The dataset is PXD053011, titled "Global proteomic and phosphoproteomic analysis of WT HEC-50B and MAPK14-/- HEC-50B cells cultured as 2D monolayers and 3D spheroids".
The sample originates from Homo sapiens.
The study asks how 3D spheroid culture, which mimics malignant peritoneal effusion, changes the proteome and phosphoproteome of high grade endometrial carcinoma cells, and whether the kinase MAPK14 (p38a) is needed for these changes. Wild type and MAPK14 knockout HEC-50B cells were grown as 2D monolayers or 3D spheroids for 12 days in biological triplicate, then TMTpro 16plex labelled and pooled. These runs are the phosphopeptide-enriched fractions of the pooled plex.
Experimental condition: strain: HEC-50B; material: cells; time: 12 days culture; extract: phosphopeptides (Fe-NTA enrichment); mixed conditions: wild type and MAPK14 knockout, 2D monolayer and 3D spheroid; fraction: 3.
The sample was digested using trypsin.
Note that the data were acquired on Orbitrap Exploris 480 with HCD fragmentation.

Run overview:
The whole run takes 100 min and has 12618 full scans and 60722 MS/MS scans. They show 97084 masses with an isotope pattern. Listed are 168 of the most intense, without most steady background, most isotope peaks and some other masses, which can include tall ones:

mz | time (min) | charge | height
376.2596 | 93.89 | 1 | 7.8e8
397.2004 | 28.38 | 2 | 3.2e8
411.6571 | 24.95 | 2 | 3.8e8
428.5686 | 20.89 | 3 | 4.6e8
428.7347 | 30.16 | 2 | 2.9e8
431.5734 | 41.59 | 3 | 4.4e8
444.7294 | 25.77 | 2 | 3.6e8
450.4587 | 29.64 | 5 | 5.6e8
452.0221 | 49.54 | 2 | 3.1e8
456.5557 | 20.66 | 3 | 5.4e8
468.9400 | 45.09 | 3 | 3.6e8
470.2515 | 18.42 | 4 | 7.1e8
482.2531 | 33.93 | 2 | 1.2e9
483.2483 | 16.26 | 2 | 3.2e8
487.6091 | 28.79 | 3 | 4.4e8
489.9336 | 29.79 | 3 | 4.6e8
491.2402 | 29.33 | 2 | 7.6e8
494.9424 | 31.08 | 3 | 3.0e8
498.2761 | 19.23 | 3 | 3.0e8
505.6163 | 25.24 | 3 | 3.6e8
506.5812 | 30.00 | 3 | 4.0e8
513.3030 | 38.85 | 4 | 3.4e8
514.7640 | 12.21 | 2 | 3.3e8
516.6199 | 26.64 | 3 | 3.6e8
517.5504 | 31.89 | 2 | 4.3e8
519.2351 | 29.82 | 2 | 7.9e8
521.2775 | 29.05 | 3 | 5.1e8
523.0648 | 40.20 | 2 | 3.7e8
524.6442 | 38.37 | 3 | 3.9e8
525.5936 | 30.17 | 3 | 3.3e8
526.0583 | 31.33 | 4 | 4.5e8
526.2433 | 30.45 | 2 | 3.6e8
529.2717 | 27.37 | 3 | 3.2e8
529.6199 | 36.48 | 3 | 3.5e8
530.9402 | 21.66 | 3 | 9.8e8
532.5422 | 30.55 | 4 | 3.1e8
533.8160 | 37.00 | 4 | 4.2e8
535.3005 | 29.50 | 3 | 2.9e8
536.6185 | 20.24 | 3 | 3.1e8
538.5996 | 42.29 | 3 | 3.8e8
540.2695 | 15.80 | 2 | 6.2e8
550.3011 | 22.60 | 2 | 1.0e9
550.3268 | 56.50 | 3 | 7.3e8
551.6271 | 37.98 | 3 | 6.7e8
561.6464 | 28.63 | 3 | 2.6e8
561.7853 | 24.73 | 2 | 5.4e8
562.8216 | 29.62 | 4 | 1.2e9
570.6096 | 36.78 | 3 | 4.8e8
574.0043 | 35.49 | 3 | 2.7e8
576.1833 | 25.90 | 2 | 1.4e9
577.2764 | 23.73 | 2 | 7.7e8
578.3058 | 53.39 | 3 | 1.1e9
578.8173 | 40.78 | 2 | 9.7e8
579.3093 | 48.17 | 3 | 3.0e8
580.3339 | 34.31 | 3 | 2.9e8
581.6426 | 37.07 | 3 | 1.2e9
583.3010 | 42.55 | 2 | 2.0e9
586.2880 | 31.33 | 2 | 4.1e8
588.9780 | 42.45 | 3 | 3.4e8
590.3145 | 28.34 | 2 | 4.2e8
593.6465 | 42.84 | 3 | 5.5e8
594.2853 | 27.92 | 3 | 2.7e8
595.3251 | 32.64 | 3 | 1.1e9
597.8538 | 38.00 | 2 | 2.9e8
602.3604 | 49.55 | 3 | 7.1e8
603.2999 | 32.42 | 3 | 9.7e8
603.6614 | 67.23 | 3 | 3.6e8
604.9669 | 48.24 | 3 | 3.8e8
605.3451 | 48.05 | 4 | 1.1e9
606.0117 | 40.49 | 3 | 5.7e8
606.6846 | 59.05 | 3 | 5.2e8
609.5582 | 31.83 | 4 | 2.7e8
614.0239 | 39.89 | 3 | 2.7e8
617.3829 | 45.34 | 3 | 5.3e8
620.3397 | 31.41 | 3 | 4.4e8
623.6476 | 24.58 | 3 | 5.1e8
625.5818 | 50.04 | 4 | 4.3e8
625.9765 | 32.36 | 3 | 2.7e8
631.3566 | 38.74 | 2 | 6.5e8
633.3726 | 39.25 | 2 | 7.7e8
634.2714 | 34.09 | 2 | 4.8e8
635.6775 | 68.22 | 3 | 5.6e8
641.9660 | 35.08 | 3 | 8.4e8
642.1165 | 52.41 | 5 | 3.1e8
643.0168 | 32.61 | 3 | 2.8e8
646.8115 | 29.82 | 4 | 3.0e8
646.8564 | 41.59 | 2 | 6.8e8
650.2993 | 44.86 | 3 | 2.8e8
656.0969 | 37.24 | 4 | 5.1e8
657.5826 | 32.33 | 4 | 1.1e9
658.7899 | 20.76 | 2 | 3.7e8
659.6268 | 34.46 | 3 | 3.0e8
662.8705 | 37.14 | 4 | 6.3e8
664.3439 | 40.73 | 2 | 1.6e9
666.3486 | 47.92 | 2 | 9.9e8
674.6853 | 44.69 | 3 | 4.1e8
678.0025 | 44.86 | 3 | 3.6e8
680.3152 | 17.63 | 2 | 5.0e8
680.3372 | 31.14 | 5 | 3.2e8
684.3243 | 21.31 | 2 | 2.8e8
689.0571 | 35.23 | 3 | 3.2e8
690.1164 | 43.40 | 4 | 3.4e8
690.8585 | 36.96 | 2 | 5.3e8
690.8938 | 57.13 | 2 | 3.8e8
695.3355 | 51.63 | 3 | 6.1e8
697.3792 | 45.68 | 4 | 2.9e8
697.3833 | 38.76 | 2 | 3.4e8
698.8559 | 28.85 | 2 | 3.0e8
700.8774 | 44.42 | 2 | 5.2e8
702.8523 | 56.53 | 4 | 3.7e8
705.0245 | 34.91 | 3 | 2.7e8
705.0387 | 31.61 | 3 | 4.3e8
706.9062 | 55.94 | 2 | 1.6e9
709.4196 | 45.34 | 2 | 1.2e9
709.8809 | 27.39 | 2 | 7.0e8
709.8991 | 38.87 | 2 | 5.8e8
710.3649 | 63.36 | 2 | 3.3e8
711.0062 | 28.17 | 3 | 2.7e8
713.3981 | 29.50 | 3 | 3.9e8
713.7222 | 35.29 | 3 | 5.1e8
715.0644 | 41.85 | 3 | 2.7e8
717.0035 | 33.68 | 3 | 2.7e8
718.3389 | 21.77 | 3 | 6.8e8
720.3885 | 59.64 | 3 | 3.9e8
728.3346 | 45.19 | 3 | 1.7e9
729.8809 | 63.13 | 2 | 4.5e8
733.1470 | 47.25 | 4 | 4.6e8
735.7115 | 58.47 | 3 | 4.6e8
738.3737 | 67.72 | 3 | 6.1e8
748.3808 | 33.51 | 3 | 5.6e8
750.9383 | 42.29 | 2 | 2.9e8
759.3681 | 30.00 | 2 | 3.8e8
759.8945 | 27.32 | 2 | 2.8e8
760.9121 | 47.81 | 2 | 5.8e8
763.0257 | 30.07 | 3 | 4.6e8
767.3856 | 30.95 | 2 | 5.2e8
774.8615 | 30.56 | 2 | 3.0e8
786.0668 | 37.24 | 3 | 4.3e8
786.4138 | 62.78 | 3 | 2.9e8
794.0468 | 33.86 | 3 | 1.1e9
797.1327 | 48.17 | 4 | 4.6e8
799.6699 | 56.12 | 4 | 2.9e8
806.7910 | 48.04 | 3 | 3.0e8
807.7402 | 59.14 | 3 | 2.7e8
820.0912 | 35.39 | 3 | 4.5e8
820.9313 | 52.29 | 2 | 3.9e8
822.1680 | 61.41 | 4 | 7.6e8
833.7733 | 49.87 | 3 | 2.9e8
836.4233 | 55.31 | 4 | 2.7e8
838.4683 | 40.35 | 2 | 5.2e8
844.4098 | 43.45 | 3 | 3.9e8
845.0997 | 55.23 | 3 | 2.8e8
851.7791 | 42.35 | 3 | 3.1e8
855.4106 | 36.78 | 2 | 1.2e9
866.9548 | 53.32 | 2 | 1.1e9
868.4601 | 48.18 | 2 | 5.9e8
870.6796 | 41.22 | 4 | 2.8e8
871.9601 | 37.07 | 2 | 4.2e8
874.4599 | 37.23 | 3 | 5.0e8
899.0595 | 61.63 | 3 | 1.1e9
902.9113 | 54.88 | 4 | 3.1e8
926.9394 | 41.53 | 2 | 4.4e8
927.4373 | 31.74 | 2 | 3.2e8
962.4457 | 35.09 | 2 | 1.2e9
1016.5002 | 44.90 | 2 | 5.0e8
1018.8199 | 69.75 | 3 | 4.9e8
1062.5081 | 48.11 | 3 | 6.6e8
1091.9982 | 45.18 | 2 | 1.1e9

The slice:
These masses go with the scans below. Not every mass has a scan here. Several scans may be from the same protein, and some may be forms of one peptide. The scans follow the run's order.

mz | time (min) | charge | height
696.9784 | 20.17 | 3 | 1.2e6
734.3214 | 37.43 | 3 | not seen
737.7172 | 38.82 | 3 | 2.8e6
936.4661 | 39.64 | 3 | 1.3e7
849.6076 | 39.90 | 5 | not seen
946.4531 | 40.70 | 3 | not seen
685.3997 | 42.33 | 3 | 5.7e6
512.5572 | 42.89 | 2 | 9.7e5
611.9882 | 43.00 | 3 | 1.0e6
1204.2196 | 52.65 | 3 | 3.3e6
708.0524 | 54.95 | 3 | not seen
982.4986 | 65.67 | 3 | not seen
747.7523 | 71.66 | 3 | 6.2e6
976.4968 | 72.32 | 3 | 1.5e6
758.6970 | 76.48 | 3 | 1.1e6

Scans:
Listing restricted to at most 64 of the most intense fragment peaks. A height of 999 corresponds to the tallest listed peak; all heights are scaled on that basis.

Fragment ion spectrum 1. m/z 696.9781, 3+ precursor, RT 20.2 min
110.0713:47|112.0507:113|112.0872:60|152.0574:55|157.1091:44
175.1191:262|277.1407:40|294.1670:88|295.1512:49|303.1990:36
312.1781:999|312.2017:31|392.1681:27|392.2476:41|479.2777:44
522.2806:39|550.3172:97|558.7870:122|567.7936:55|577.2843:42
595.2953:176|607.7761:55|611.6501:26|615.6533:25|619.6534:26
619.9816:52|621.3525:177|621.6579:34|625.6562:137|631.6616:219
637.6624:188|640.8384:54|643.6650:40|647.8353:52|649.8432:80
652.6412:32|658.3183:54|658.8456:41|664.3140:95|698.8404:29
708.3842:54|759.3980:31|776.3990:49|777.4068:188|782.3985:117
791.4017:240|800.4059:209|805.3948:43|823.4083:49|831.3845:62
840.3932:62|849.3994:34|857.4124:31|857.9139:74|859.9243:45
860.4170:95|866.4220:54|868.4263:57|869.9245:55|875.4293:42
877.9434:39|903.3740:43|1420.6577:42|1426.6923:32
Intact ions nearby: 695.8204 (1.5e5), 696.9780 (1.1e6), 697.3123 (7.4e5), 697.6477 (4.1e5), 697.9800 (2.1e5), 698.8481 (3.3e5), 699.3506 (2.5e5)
Assignment: (tmtpro)-SSAASS(ph)PAAGRS(ph)PADHR
Reliability: 99%
Annotated peaks: 175.1191 (y1) | 312.1781 (y2) | 595.2953 (y5) | 607.7761 (y11 2+) | 392.2476 (b1) | 479.2777 (b2) | 550.3172 (b3) | 621.3525 (b4) | 708.3842 (b5) | 664.3140 (b11 2+) | 157.1091 (y1-H2O) | 294.1670 (y2-H2O) | 295.1512 (y2-NH3) | 577.2843 (y5-H2O) | 558.7870 (y11-H3PO4 2+) | 777.4068 (b6-H3PO4) | 840.3932 (b15-H3PO4 2+) | 110.0713 (H immonium) | 112.0872 (R-NH3 immonium)

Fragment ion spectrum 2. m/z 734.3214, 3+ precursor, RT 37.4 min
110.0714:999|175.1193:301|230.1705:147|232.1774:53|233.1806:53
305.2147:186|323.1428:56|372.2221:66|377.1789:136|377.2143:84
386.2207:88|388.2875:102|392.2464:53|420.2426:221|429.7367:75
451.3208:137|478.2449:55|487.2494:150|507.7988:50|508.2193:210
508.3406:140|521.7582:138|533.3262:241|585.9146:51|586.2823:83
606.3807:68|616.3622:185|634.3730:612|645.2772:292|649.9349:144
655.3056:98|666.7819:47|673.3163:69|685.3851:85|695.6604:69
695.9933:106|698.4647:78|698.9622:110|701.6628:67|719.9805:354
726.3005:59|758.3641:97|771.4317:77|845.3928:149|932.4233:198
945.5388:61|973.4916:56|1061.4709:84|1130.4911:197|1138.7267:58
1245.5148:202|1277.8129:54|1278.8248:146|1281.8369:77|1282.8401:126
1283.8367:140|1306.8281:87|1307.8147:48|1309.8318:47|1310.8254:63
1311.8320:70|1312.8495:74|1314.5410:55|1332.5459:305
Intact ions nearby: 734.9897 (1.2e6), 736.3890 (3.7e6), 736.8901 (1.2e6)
Assignment: (tmtpro)-DLTHSDS(ph)ESSLHMSDR
Reliability: 99%
Annotated peaks: 175.1193 (y1) | 377.1789 (y3) | 508.2193 (y4) | 645.2772 (y5) | 323.1428 (y5 2+) | 758.3641 (y6) | 845.3928 (y7) | 932.4233 (y8) | 1061.4709 (y9) | 420.2426 (b1) | 533.3262 (b2) | 634.3730 (b3) | 771.4317 (b4) | 386.2207 (b4 2+) | 429.7367 (b5 2+) | 973.4916 (b6) | 487.2494 (b6 2+) | 1130.4911 (y10-H3PO4) | 1245.5148 (y11-H3PO4) | 1332.5459 (y12-H3PO4) | 666.7819 (y12-H3PO4 2+) | 616.3622 (b3-H2O) | 377.2143 (b4-H2O 2+) | 478.2449 (b6-H2O 2+) | 521.7582 (b7-H3PO4 2+) | 586.2823 (b8-H3PO4 2+) | 673.3163 (b10-H3PO4 2+) | 392.2464 (a1) | 606.3807 (a3) | 701.6628 (parent-H3PO4 3+) | 110.0714 (H immonium) | 305.2147 (cleaved tag)

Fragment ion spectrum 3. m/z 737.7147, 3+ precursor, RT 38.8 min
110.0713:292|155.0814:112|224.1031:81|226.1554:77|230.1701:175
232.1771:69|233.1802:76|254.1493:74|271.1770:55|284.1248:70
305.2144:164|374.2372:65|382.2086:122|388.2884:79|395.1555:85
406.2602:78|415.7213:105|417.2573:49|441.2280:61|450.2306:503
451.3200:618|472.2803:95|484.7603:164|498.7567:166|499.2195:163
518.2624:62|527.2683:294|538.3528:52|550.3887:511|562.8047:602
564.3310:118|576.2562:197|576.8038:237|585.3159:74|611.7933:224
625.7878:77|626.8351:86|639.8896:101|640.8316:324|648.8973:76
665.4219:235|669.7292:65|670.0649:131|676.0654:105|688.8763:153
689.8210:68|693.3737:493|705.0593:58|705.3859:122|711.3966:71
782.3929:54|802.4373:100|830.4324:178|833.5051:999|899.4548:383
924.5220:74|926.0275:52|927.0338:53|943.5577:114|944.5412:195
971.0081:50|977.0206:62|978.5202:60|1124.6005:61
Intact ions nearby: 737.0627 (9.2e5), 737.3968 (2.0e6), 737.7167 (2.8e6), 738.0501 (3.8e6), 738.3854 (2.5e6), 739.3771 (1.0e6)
Assignment: (tmtpro)-TGTEHS(ph)PGVQPADVK(tmtpro)
Reliability: 99%
Annotated peaks: 451.3200 (y1) | 550.3887 (y2) | 665.4219 (y3) | 833.5051 (y5) | 417.2573 (y5 2+) | 406.2602 (b1) | 564.3310 (b3) | 693.3737 (b4) | 830.4324 (b5) | 415.7213 (b5 2+) | 499.2195 (b6 2+) | 576.2562 (b8 2+) | 625.7878 (b9 2+) | 689.8210 (b10 2+) | 943.5577 (y6-H2O) | 944.5412 (y6-NH3) | 472.2803 (y6-H2O 2+) | 899.4548 (b6-H3PO4) | 450.2306 (b6-H3PO4 2+) | 498.7567 (b7-H3PO4 2+) | 527.2683 (b8-H3PO4 2+) | 576.8038 (b9-H3PO4 2+) | 640.8316 (b10-H3PO4 2+) | 782.3929 (b13-H3PO4 2+) | 802.4373 (a5) | 705.0593 (parent-H3PO4 3+) | 155.0814 (internal-PG) | 254.1493 (internal-PGV) | 284.1248 (internal-PAD) | 382.2086 (internal-PGVQ) | 110.0713 (H immonium) | 305.2144 (cleaved tag)

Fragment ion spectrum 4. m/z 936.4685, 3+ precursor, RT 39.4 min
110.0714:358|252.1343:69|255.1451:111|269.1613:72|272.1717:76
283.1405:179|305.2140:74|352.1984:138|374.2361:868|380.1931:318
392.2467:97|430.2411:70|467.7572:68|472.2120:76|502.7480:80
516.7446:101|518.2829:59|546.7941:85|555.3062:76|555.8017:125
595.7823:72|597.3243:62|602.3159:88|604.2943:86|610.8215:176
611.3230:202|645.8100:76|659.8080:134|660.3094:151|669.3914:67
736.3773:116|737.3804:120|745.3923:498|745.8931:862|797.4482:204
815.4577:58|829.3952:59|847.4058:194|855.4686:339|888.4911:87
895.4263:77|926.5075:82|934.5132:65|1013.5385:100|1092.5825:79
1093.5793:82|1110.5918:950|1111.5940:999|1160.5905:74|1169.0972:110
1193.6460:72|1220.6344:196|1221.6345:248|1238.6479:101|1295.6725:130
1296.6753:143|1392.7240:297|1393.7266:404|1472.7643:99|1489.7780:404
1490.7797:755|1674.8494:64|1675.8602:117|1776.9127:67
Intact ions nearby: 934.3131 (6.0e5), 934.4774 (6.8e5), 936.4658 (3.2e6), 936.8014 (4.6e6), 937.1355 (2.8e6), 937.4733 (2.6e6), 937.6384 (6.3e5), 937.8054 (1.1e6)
Assignment: (tmtpro)-S(ph)PPTQHTGQPPGQPSAPSQLSAPR
Reliability: 98%
Annotated peaks: 272.1717 (y2) | 430.2411 (y4) | 855.4686 (y8) | 926.5075 (y9) | 1013.5385 (y10) | 1110.5918 (y11) | 555.8017 (y11 2+) | 1238.6479 (y12) | 1295.6725 (y13) | 1392.7240 (y14) | 1489.7780 (y15) | 745.3923 (y15 2+) | 1674.8494 (y17) | 472.2120 (b1) | 895.4263 (b5) | 516.7446 (b6 2+) | 595.7823 (b8 2+) | 659.8080 (b9 2+) | 255.1451 (y2-NH3) | 1221.6345 (y12-NH3) | 669.3914 (b4-H3PO4) | 797.4482 (b5-H3PO4) | 934.5132 (b6-H3PO4) | 467.7572 (b6-H3PO4 2+) | 518.2829 (b7-H3PO4 2+) | 1092.5825 (b8-H3PO4) | 546.7941 (b8-H3PO4 2+) | 1220.6344 (b9-H3PO4) | 610.8215 (b9-H3PO4 2+) | 252.1343 (internal-PPG) | 283.1405 (internal-GQP) | 380.1931 (internal-GQPP) | 110.0714 (H immonium) | 305.2140 (cleaved tag) | 611.3230 (b9-H3PO4 2+ isotope) | 660.3094 (b9 2+ isotope) | 745.8931 (y15 2+ isotope) | 1093.5793 (b8-H3PO4 isotope) | 1111.5940 (y11 isotope) | 1296.6753 (y13 isotope) | 1393.7266 (y14 isotope) | 1675.8602 (y17 isotope)

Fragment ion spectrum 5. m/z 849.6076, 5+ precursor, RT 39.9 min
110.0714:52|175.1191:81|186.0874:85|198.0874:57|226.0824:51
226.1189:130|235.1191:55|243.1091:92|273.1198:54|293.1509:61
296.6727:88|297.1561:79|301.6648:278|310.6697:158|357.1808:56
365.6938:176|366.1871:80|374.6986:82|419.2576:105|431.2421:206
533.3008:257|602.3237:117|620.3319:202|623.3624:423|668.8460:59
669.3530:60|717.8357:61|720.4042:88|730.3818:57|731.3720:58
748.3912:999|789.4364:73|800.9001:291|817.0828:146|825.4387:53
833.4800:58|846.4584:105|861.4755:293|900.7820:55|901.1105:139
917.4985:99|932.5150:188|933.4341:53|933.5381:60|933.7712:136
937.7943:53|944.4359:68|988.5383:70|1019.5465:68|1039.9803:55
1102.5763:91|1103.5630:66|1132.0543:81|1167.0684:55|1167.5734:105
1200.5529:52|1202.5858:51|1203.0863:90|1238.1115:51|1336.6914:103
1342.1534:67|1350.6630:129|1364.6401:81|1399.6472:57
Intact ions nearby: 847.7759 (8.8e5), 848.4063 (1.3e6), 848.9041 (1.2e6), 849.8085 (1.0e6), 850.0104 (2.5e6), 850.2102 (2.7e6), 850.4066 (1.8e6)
Assignment: (tmtpro)-NNSQIASGQNQPQAAAGSHQLSMGQPHNAAGPS(ph)PHTLR
Reliability: 98%
Annotated peaks: 175.1191 (y1) | 623.3624 (y5) | 944.4359 (y8) | 1200.5529 (y11) | 717.8357 (y13 2+) | 1039.9803 (y19 2+) | 1399.6472 (y27 2+) | 933.4341 (y27 3+) | 419.2576 (b1) | 533.3008 (b2) | 620.3319 (b3) | 748.3912 (b4) | 861.4755 (b5) | 932.5150 (b6) | 1019.5465 (b7) | 789.4364 (y7-H3PO4) | 846.4584 (y8-H3PO4) | 917.4985 (y9-H3PO4) | 988.5383 (y10-H3PO4) | 1102.5763 (y11-H3PO4) | 1336.6914 (y13-H3PO4) | 668.8460 (y13-H3PO4 2+) | 1167.0684 (y23-H3PO4 2+) | 1202.5858 (y24-H3PO4 2+) | 1238.1115 (y25-H3PO4 2+) | 1350.6630 (y27-H3PO4 2+) | 602.3237 (b3-H2O) | 730.3818 (b4-H2O) | 731.3720 (b4-NH3) | 833.4800 (a5) | 186.0874 (internal-GQ) | 226.1189 (internal-QP) | 235.1191 (internal-PH) | 243.1091 (internal-QN) | 273.1198 (internal-SGQ) | 297.1561 (internal-PQA) | 110.0714 (H immonium) | 669.3530 (y13-H3PO4 2+ isotope) | 933.7712 (y27 3+ isotope) | 1167.5734 (y23-H3PO4 2+ isotope) | 1203.0863 (y24-H3PO4 2+ isotope)

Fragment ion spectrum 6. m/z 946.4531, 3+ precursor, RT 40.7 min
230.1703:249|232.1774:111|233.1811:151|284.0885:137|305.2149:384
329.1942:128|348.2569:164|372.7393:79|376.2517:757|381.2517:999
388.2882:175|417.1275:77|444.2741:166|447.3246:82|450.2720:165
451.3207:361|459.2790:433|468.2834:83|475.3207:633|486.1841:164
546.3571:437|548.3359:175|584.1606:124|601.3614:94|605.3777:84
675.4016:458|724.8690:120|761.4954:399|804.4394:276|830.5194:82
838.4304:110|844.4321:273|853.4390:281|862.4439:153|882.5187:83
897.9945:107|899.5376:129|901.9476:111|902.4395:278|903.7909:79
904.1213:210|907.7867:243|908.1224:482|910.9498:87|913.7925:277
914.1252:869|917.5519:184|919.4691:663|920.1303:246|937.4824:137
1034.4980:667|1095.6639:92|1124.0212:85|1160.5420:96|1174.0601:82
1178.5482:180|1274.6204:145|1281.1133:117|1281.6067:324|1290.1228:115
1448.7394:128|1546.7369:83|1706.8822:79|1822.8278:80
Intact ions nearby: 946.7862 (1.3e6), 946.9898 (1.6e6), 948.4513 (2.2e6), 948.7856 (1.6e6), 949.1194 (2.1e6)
Assignment: (tmtpro)-AVAEEDN(deam)GSIGEET(ph)DSSPGRK(tmtpro)
Reliability: 90%
Annotated peaks: 451.3207 (y1) | 761.4954 (y4) | 381.2517 (y4 2+) | 468.2834 (y6 2+) | 376.2517 (b1) | 475.3207 (b2) | 546.3571 (b3) | 675.4016 (b4) | 804.4394 (b5) | 919.4691 (b6) | 1034.4980 (b7) | 1178.5482 (b9) | 372.7393 (y4-NH3 2+) | 830.5194 (y5-H2O) | 917.5519 (y6-H2O) | 459.2790 (y6-H2O 2+) | 1448.7394 (y11-H3PO4) | 724.8690 (y11-H3PO4 2+) | 853.4390 (y14-H3PO4 2+) | 910.9498 (y15-H3PO4 2+) | 1160.5420 (b9-H2O) | 348.2569 (a1) | 447.3246 (a2) | 913.7925 (parent-H3PO4 3+) | 417.1275 (internal-EDN(deam)G) | 305.2149 (cleaved tag) | 914.1252 (parent-H3PO4 3+ isotope)

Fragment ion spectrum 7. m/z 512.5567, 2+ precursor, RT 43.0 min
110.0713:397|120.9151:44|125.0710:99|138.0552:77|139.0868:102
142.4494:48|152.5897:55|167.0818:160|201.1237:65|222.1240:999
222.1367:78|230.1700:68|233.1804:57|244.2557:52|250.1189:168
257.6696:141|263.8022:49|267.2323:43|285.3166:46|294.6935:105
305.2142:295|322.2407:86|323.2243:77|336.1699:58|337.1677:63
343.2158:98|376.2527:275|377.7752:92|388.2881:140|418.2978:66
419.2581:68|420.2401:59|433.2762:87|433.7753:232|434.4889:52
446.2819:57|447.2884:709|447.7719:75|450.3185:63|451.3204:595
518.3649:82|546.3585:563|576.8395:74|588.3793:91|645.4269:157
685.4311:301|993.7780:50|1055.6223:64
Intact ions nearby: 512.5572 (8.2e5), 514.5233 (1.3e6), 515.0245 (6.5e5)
Assignment: unassigned

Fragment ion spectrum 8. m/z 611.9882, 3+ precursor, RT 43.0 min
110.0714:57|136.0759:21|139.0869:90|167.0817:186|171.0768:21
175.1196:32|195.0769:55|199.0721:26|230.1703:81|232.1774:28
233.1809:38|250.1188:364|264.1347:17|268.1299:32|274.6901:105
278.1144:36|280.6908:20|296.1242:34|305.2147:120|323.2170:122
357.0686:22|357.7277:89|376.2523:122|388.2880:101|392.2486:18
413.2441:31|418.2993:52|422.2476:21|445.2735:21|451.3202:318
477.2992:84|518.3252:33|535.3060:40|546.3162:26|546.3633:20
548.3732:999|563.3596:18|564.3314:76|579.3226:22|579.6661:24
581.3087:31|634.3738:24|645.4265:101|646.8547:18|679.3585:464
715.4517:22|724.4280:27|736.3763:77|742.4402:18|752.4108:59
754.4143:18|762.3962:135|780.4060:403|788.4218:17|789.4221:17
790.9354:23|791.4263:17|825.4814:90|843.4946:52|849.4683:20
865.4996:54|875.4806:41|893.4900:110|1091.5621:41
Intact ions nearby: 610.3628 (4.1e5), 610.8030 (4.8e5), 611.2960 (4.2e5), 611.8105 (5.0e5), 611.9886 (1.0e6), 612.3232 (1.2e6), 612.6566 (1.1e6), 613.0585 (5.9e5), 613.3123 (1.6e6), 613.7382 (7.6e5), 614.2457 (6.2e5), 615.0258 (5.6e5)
Assignment: (tmtpro)-ATSDTLES(ph)PPK(tmtpro)
Reliability: 99%
Annotated peaks: 451.3202 (y1) | 548.3732 (y2) | 274.6901 (y2 2+) | 645.4265 (y3) | 323.2170 (y3 2+) | 376.2523 (b1) | 477.2992 (b2) | 564.3314 (b3) | 679.3585 (b4) | 780.4060 (b5) | 893.4900 (b6) | 357.7277 (y4-H3PO4 2+) | 843.4946 (y5-H3PO4) | 422.2476 (y5-H3PO4 2+) | 546.3162 (b3-H2O) | 762.3962 (b5-H2O) | 875.4806 (b6-H2O) | 1091.5621 (b8-H3PO4) | 752.4108 (a5) | 865.4996 (a6) | 305.2147 (cleaved tag)

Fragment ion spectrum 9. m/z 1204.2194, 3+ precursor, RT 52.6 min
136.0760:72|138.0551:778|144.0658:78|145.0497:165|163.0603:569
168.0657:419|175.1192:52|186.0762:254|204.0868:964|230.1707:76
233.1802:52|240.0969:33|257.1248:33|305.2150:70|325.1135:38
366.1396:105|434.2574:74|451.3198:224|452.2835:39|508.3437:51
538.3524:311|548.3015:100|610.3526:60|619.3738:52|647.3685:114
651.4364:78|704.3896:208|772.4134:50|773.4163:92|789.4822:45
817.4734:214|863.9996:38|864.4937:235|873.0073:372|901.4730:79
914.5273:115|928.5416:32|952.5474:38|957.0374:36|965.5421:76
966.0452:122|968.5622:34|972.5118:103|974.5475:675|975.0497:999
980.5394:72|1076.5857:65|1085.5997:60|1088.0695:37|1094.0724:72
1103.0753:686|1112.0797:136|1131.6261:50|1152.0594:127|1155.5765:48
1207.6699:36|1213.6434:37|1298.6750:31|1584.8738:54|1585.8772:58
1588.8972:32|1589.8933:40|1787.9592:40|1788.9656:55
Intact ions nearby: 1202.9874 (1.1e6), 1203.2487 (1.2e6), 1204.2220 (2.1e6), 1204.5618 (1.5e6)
Assignment: (tmtpro)-ENVGIYN(HexNAc2Hex9)LSK(tmtpro) with an M+1 precursor
Reliability: 90%
Annotated peaks: 451.3198 (y1) | 538.3524 (y2) | 651.4364 (y3) | 928.5416 (y5) | 434.2574 (b1) | 548.3015 (b2) | 647.3685 (b3) | 704.3896 (b4) | 817.4734 (b5) | 980.5394 (b6) | 1207.6699 (b8) | 619.3738 (a3) | 789.4822 (a5) | 952.5474 (a6) | 138.0551 (HexNAc fragment) | 144.0658 (HexNAc fragment) | 168.0657 (HexNAc-2H2O) | 186.0762 (HexNAc-H2O) | 204.0868 (HexNAc) | 366.1396 (HexHexNAc) | 873.0073 (Y0 2+) | 974.5475 (Y1 2+) | 136.0760 (Y immonium) | 305.2150 (cleaved tag) | 975.0497 (Y1 2+ isotope)

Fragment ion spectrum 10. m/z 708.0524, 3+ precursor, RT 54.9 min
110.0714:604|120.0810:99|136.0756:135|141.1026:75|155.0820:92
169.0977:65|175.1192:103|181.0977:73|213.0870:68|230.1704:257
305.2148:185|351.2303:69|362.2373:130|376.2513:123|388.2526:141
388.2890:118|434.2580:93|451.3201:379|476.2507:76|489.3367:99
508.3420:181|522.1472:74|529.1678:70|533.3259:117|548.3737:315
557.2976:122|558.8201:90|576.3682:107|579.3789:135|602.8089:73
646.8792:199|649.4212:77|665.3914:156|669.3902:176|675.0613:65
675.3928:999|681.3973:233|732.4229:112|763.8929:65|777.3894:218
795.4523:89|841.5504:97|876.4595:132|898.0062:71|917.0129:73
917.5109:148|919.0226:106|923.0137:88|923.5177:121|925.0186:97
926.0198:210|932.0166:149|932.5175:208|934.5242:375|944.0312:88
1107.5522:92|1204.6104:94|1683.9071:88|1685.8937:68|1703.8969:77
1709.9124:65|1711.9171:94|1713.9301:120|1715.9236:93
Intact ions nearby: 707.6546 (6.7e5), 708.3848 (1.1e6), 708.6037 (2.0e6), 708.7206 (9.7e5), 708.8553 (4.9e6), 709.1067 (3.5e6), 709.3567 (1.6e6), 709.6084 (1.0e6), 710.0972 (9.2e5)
Assignment: (tmtpro)-ALSSS(ph)LRDLSEAGK(tmtpro)
Reliability: 75%
Not ruled out: (tmtpro)-ALSS(ph)SLRDLSEAGK(tmtpro) - 20%
Localization is not certain.
Annotated peaks, taking the likeliest candidate: 451.3201 (y1) | 508.3420 (y2) | 579.3789 (y3) | 795.4523 (y5) | 646.8792 (y9 2+) | 376.2513 (b1) | 489.3367 (b2) | 576.3682 (b3) | 732.4229 (b5-H3PO4) | 558.8201 (b8-H3PO4 2+) | 548.3737 (a3) | 675.3928 (parent-H3PO4 3+) | 305.2148 (cleaved tag)

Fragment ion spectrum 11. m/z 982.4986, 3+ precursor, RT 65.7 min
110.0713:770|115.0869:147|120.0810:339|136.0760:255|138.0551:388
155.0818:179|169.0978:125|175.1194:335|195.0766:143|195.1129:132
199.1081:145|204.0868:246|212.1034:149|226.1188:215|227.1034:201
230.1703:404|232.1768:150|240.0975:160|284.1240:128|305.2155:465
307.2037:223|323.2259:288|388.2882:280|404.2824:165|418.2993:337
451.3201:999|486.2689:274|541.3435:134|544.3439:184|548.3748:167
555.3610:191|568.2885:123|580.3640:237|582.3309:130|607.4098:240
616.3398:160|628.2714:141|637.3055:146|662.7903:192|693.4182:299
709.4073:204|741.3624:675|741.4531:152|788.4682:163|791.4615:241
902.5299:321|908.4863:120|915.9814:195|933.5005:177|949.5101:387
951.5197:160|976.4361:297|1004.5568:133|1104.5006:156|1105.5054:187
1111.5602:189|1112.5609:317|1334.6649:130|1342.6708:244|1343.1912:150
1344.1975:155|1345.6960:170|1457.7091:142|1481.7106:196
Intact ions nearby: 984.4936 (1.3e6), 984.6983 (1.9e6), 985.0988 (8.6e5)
Assignment: (tmtpro)-VHTVM(ox)TLEQQDMVC(cam)YTAQTLVR with an M+2 precursor
Reliability: 70%
Not ruled out: (tmtpro)-VHTVMTLEQQDM(ox)VC(cam)YTAQTLVR with an M+2 precursor - 10%
Localization is not certain.
Annotated peaks, taking the likeliest candidate: 175.1194 (y1) | 788.4682 (y7) | 951.5197 (y8) | 1111.5602 (y9) | 404.2824 (b1) | 541.3435 (b2) | 741.4531 (b4) | 616.3398 (b8 2+) | 486.2689 (b6-H2O 2+) | 110.0713 (H immonium) | 136.0760 (Y immonium) | 305.2155 (cleaved tag) | 1112.5609 (y9 isotope)

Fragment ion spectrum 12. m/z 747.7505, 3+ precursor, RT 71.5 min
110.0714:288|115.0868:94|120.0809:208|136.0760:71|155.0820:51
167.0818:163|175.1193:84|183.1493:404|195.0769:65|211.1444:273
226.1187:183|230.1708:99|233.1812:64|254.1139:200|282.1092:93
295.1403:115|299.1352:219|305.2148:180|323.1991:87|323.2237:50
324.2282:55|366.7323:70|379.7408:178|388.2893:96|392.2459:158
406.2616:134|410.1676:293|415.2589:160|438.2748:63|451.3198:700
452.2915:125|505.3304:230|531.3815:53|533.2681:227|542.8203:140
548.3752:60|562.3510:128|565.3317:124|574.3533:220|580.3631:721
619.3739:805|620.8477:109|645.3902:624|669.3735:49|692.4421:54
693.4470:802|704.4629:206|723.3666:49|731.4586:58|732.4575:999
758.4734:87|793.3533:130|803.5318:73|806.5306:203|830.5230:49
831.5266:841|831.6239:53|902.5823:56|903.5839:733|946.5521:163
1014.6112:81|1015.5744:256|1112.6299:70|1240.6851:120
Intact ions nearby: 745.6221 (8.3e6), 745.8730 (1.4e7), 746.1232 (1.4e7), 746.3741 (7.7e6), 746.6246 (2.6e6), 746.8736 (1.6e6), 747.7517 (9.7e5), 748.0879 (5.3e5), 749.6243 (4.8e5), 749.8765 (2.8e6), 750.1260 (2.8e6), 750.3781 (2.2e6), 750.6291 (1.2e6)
Assignment: (tmtpro)-SLNLVDS(ph)PQPLLEK(tmtpro)
Reliability: 99%
Annotated peaks: 451.3198 (y1) | 580.3631 (y2) | 693.4470 (y3) | 806.5306 (y4) | 903.5839 (y5) | 452.2915 (y5 2+) | 392.2459 (b1) | 505.3304 (b2) | 619.3739 (b3) | 732.4575 (b4) | 831.5266 (b5) | 946.5521 (b6) | 562.3510 (y2-H2O) | 1014.6112 (y6-NH3) | 1015.5744 (b7-H3PO4) | 1112.6299 (b8-H3PO4) | 1240.6851 (b9-H3PO4) | 704.4629 (a4) | 803.5318 (a5) | 183.1493 (internal-PL-CO) | 211.1444 (internal-PL) | 226.1187 (internal-PQ) | 324.2282 (internal-PLL) | 305.2148 (cleaved tag)

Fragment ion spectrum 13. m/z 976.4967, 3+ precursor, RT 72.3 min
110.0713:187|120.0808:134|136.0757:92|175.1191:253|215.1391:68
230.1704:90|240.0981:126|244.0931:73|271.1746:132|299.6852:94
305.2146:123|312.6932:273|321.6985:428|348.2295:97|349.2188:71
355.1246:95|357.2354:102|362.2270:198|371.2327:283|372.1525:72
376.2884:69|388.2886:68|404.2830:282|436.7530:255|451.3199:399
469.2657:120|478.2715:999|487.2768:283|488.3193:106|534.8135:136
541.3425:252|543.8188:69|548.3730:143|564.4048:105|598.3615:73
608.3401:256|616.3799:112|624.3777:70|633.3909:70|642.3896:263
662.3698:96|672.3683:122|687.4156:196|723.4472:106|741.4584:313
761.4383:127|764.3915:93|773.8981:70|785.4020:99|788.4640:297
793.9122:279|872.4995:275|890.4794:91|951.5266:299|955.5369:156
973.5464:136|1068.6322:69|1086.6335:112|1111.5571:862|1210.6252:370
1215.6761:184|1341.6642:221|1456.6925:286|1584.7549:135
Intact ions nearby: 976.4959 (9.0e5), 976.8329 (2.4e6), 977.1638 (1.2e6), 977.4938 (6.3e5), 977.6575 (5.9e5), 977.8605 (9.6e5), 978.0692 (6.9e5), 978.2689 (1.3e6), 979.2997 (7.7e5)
Assignment: (tmtpro)-VHTVMTLEQQDMVC(cam)YTAQTLVR
Reliability: 99%
Annotated peaks: 175.1191 (y1) | 488.3193 (y4) | 616.3799 (y5) | 687.4156 (y6) | 788.4640 (y7) | 951.5266 (y8) | 1111.5571 (y9) | 1210.6252 (y10) | 1341.6642 (y11) | 1456.6925 (y12) | 1584.7549 (y13) | 404.2830 (b1) | 541.3425 (b2) | 271.1746 (b2 2+) | 642.3896 (b3) | 321.6985 (b3 2+) | 741.4584 (b4) | 371.2327 (b4 2+) | 872.4995 (b5) | 436.7530 (b5 2+) | 973.5464 (b6) | 487.2768 (b6 2+) | 1086.6335 (b7) | 543.8188 (b7 2+) | 1215.6761 (b8) | 608.3401 (b8 2+) | 672.3683 (b9 2+) | 793.9122 (b11 2+) | 598.3615 (y5-H2O) | 299.6852 (y5-H2O 2+) | 624.3777 (b3-H2O) | 312.6932 (b3-H2O 2+) | 723.4472 (b4-H2O) | 362.2270 (b4-H2O 2+) | 955.5369 (b6-H2O) | 478.2715 (b6-H2O 2+) | 534.8135 (b7-H2O 2+) | 785.4020 (b11-NH3 2+) | 376.2884 (a1) | 215.1391 (internal-TL) | 244.0931 (internal-QD) | 372.1525 (internal-QQD) | 110.0713 (H immonium) | 136.0757 (Y immonium) | 305.2146 (cleaved tag)

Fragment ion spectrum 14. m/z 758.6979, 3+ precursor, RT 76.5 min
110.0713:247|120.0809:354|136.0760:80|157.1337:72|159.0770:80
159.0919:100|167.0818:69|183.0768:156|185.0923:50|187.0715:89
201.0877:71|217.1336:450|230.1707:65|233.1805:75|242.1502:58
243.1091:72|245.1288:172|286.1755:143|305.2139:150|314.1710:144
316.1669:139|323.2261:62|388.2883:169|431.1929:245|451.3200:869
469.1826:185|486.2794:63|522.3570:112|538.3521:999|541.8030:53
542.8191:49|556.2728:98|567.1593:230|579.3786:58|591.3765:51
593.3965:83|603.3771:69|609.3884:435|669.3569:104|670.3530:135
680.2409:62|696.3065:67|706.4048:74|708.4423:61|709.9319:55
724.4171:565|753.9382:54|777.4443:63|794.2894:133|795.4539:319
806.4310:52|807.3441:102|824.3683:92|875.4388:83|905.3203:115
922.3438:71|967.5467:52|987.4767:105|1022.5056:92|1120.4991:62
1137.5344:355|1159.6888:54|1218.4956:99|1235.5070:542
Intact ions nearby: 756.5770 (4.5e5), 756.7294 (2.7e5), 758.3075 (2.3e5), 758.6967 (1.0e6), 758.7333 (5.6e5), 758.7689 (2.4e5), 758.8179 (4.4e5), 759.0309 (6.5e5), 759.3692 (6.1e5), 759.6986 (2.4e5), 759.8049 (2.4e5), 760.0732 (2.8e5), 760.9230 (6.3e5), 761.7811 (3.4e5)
Assignment: (ac)-SAIQNLHS(ph)FDPFADASK(tmtpro)
Reliability: 99%
Annotated peaks: 451.3200 (y1) | 538.3521 (y2) | 609.3884 (y3) | 724.4171 (y4) | 795.4539 (y5) | 201.0877 (b2) | 314.1710 (b3) | 556.2728 (b5) | 669.3569 (b6) | 1235.5070 (b10) | 591.3765 (y3-H2O) | 706.4048 (y4-H2O) | 777.4443 (y5-H2O) | 183.0768 (b2-H2O) | 875.4388 (b8-H3PO4) | 1022.5056 (b9-H3PO4) | 1137.5344 (b10-H3PO4) | 286.1755 (a3) | 159.0770 (internal-AS) | 187.0715 (internal-AD) | 217.1336 (internal-PF-CO) | 242.1502 (internal-IQ) | 243.1091 (internal-QN) | 245.1288 (internal-PF) | 316.1669 (internal-PFA) | 431.1929 (internal-DPFA) | 567.1593 (internal-HS(ph)FD) | 110.0713 (H immonium) | 120.0809 (F immonium) | 305.2139 (cleaved tag)

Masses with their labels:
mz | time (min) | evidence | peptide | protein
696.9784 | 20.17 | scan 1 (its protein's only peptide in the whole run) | (tmtpro)-SSAASS(ph)PAAGRS(ph)PADHR | SOX4 (rests on one peptide)
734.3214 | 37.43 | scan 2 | (tmtpro)-DLTHSDS(ph)ESSLHMSDR | STIM1
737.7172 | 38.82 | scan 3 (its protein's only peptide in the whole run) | (tmtpro)-TGTEHS(ph)PGVQPADVK(tmtpro) | AAMDC (rests on one peptide)
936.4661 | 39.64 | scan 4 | (tmtpro)-S(ph)PPTQHTGQPPGQPSAPSQLSAPR | ARHGAP17
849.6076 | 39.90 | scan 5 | (tmtpro)-NNSQIASGQNQPQAAAGSHQLSMGQPHNAAGPS(ph)PHTLR | ARHGAP17
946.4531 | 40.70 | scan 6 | (tmtpro)-AVAEEDN(deam)GSIGEET(ph)DSSPGRK(tmtpro) | STIM1
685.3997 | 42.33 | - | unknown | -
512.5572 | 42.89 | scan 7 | unknown | -
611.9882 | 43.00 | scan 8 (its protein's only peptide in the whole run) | (tmtpro)-ATSDTLES(ph)PPK(tmtpro) | USP1 (rests on one peptide)
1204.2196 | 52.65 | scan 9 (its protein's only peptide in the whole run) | (tmtpro)-ENVGIYN(HexNAc2Hex9)LSK(tmtpro) with an M+1 precursor | NOMO1 (or a close relative) (rests on one peptide)
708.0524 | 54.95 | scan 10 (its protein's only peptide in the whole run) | (tmtpro)-ALSSS(ph)LRDLSEAGK(tmtpro) (site uncertain) | IQSEC1 (or a close relative) (rests on one peptide)
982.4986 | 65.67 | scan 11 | (tmtpro)-VHTVM(ox)TLEQQDMVC(cam)YTAQTLVR with an M+2 precursor (uncertain) | ILF2, if the peptide is right
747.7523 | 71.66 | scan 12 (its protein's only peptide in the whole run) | (tmtpro)-SLNLVDS(ph)PQPLLEK(tmtpro) | PHKA2 (rests on one peptide)
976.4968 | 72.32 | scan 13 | (tmtpro)-VHTVMTLEQQDMVC(cam)YTAQTLVR | ILF2
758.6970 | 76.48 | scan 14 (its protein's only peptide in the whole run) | (ac)-SAIQNLHS(ph)FDPFADASK(tmtpro) | EIF1 (rests on one peptide)

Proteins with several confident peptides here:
- Scans 2 and 6: 2 peptides of Stromal interaction molecule 1 (STIM1, Q13586). These scans cover residues 515-530 and 652-672 of its 685 residues.
- Scans 4 and 5: 2 peptides of Rho GTPase-activating protein 17 (ARHGAP17, Q68EM7). These scans cover residues 593-630 and 676-699 of its 881 residues.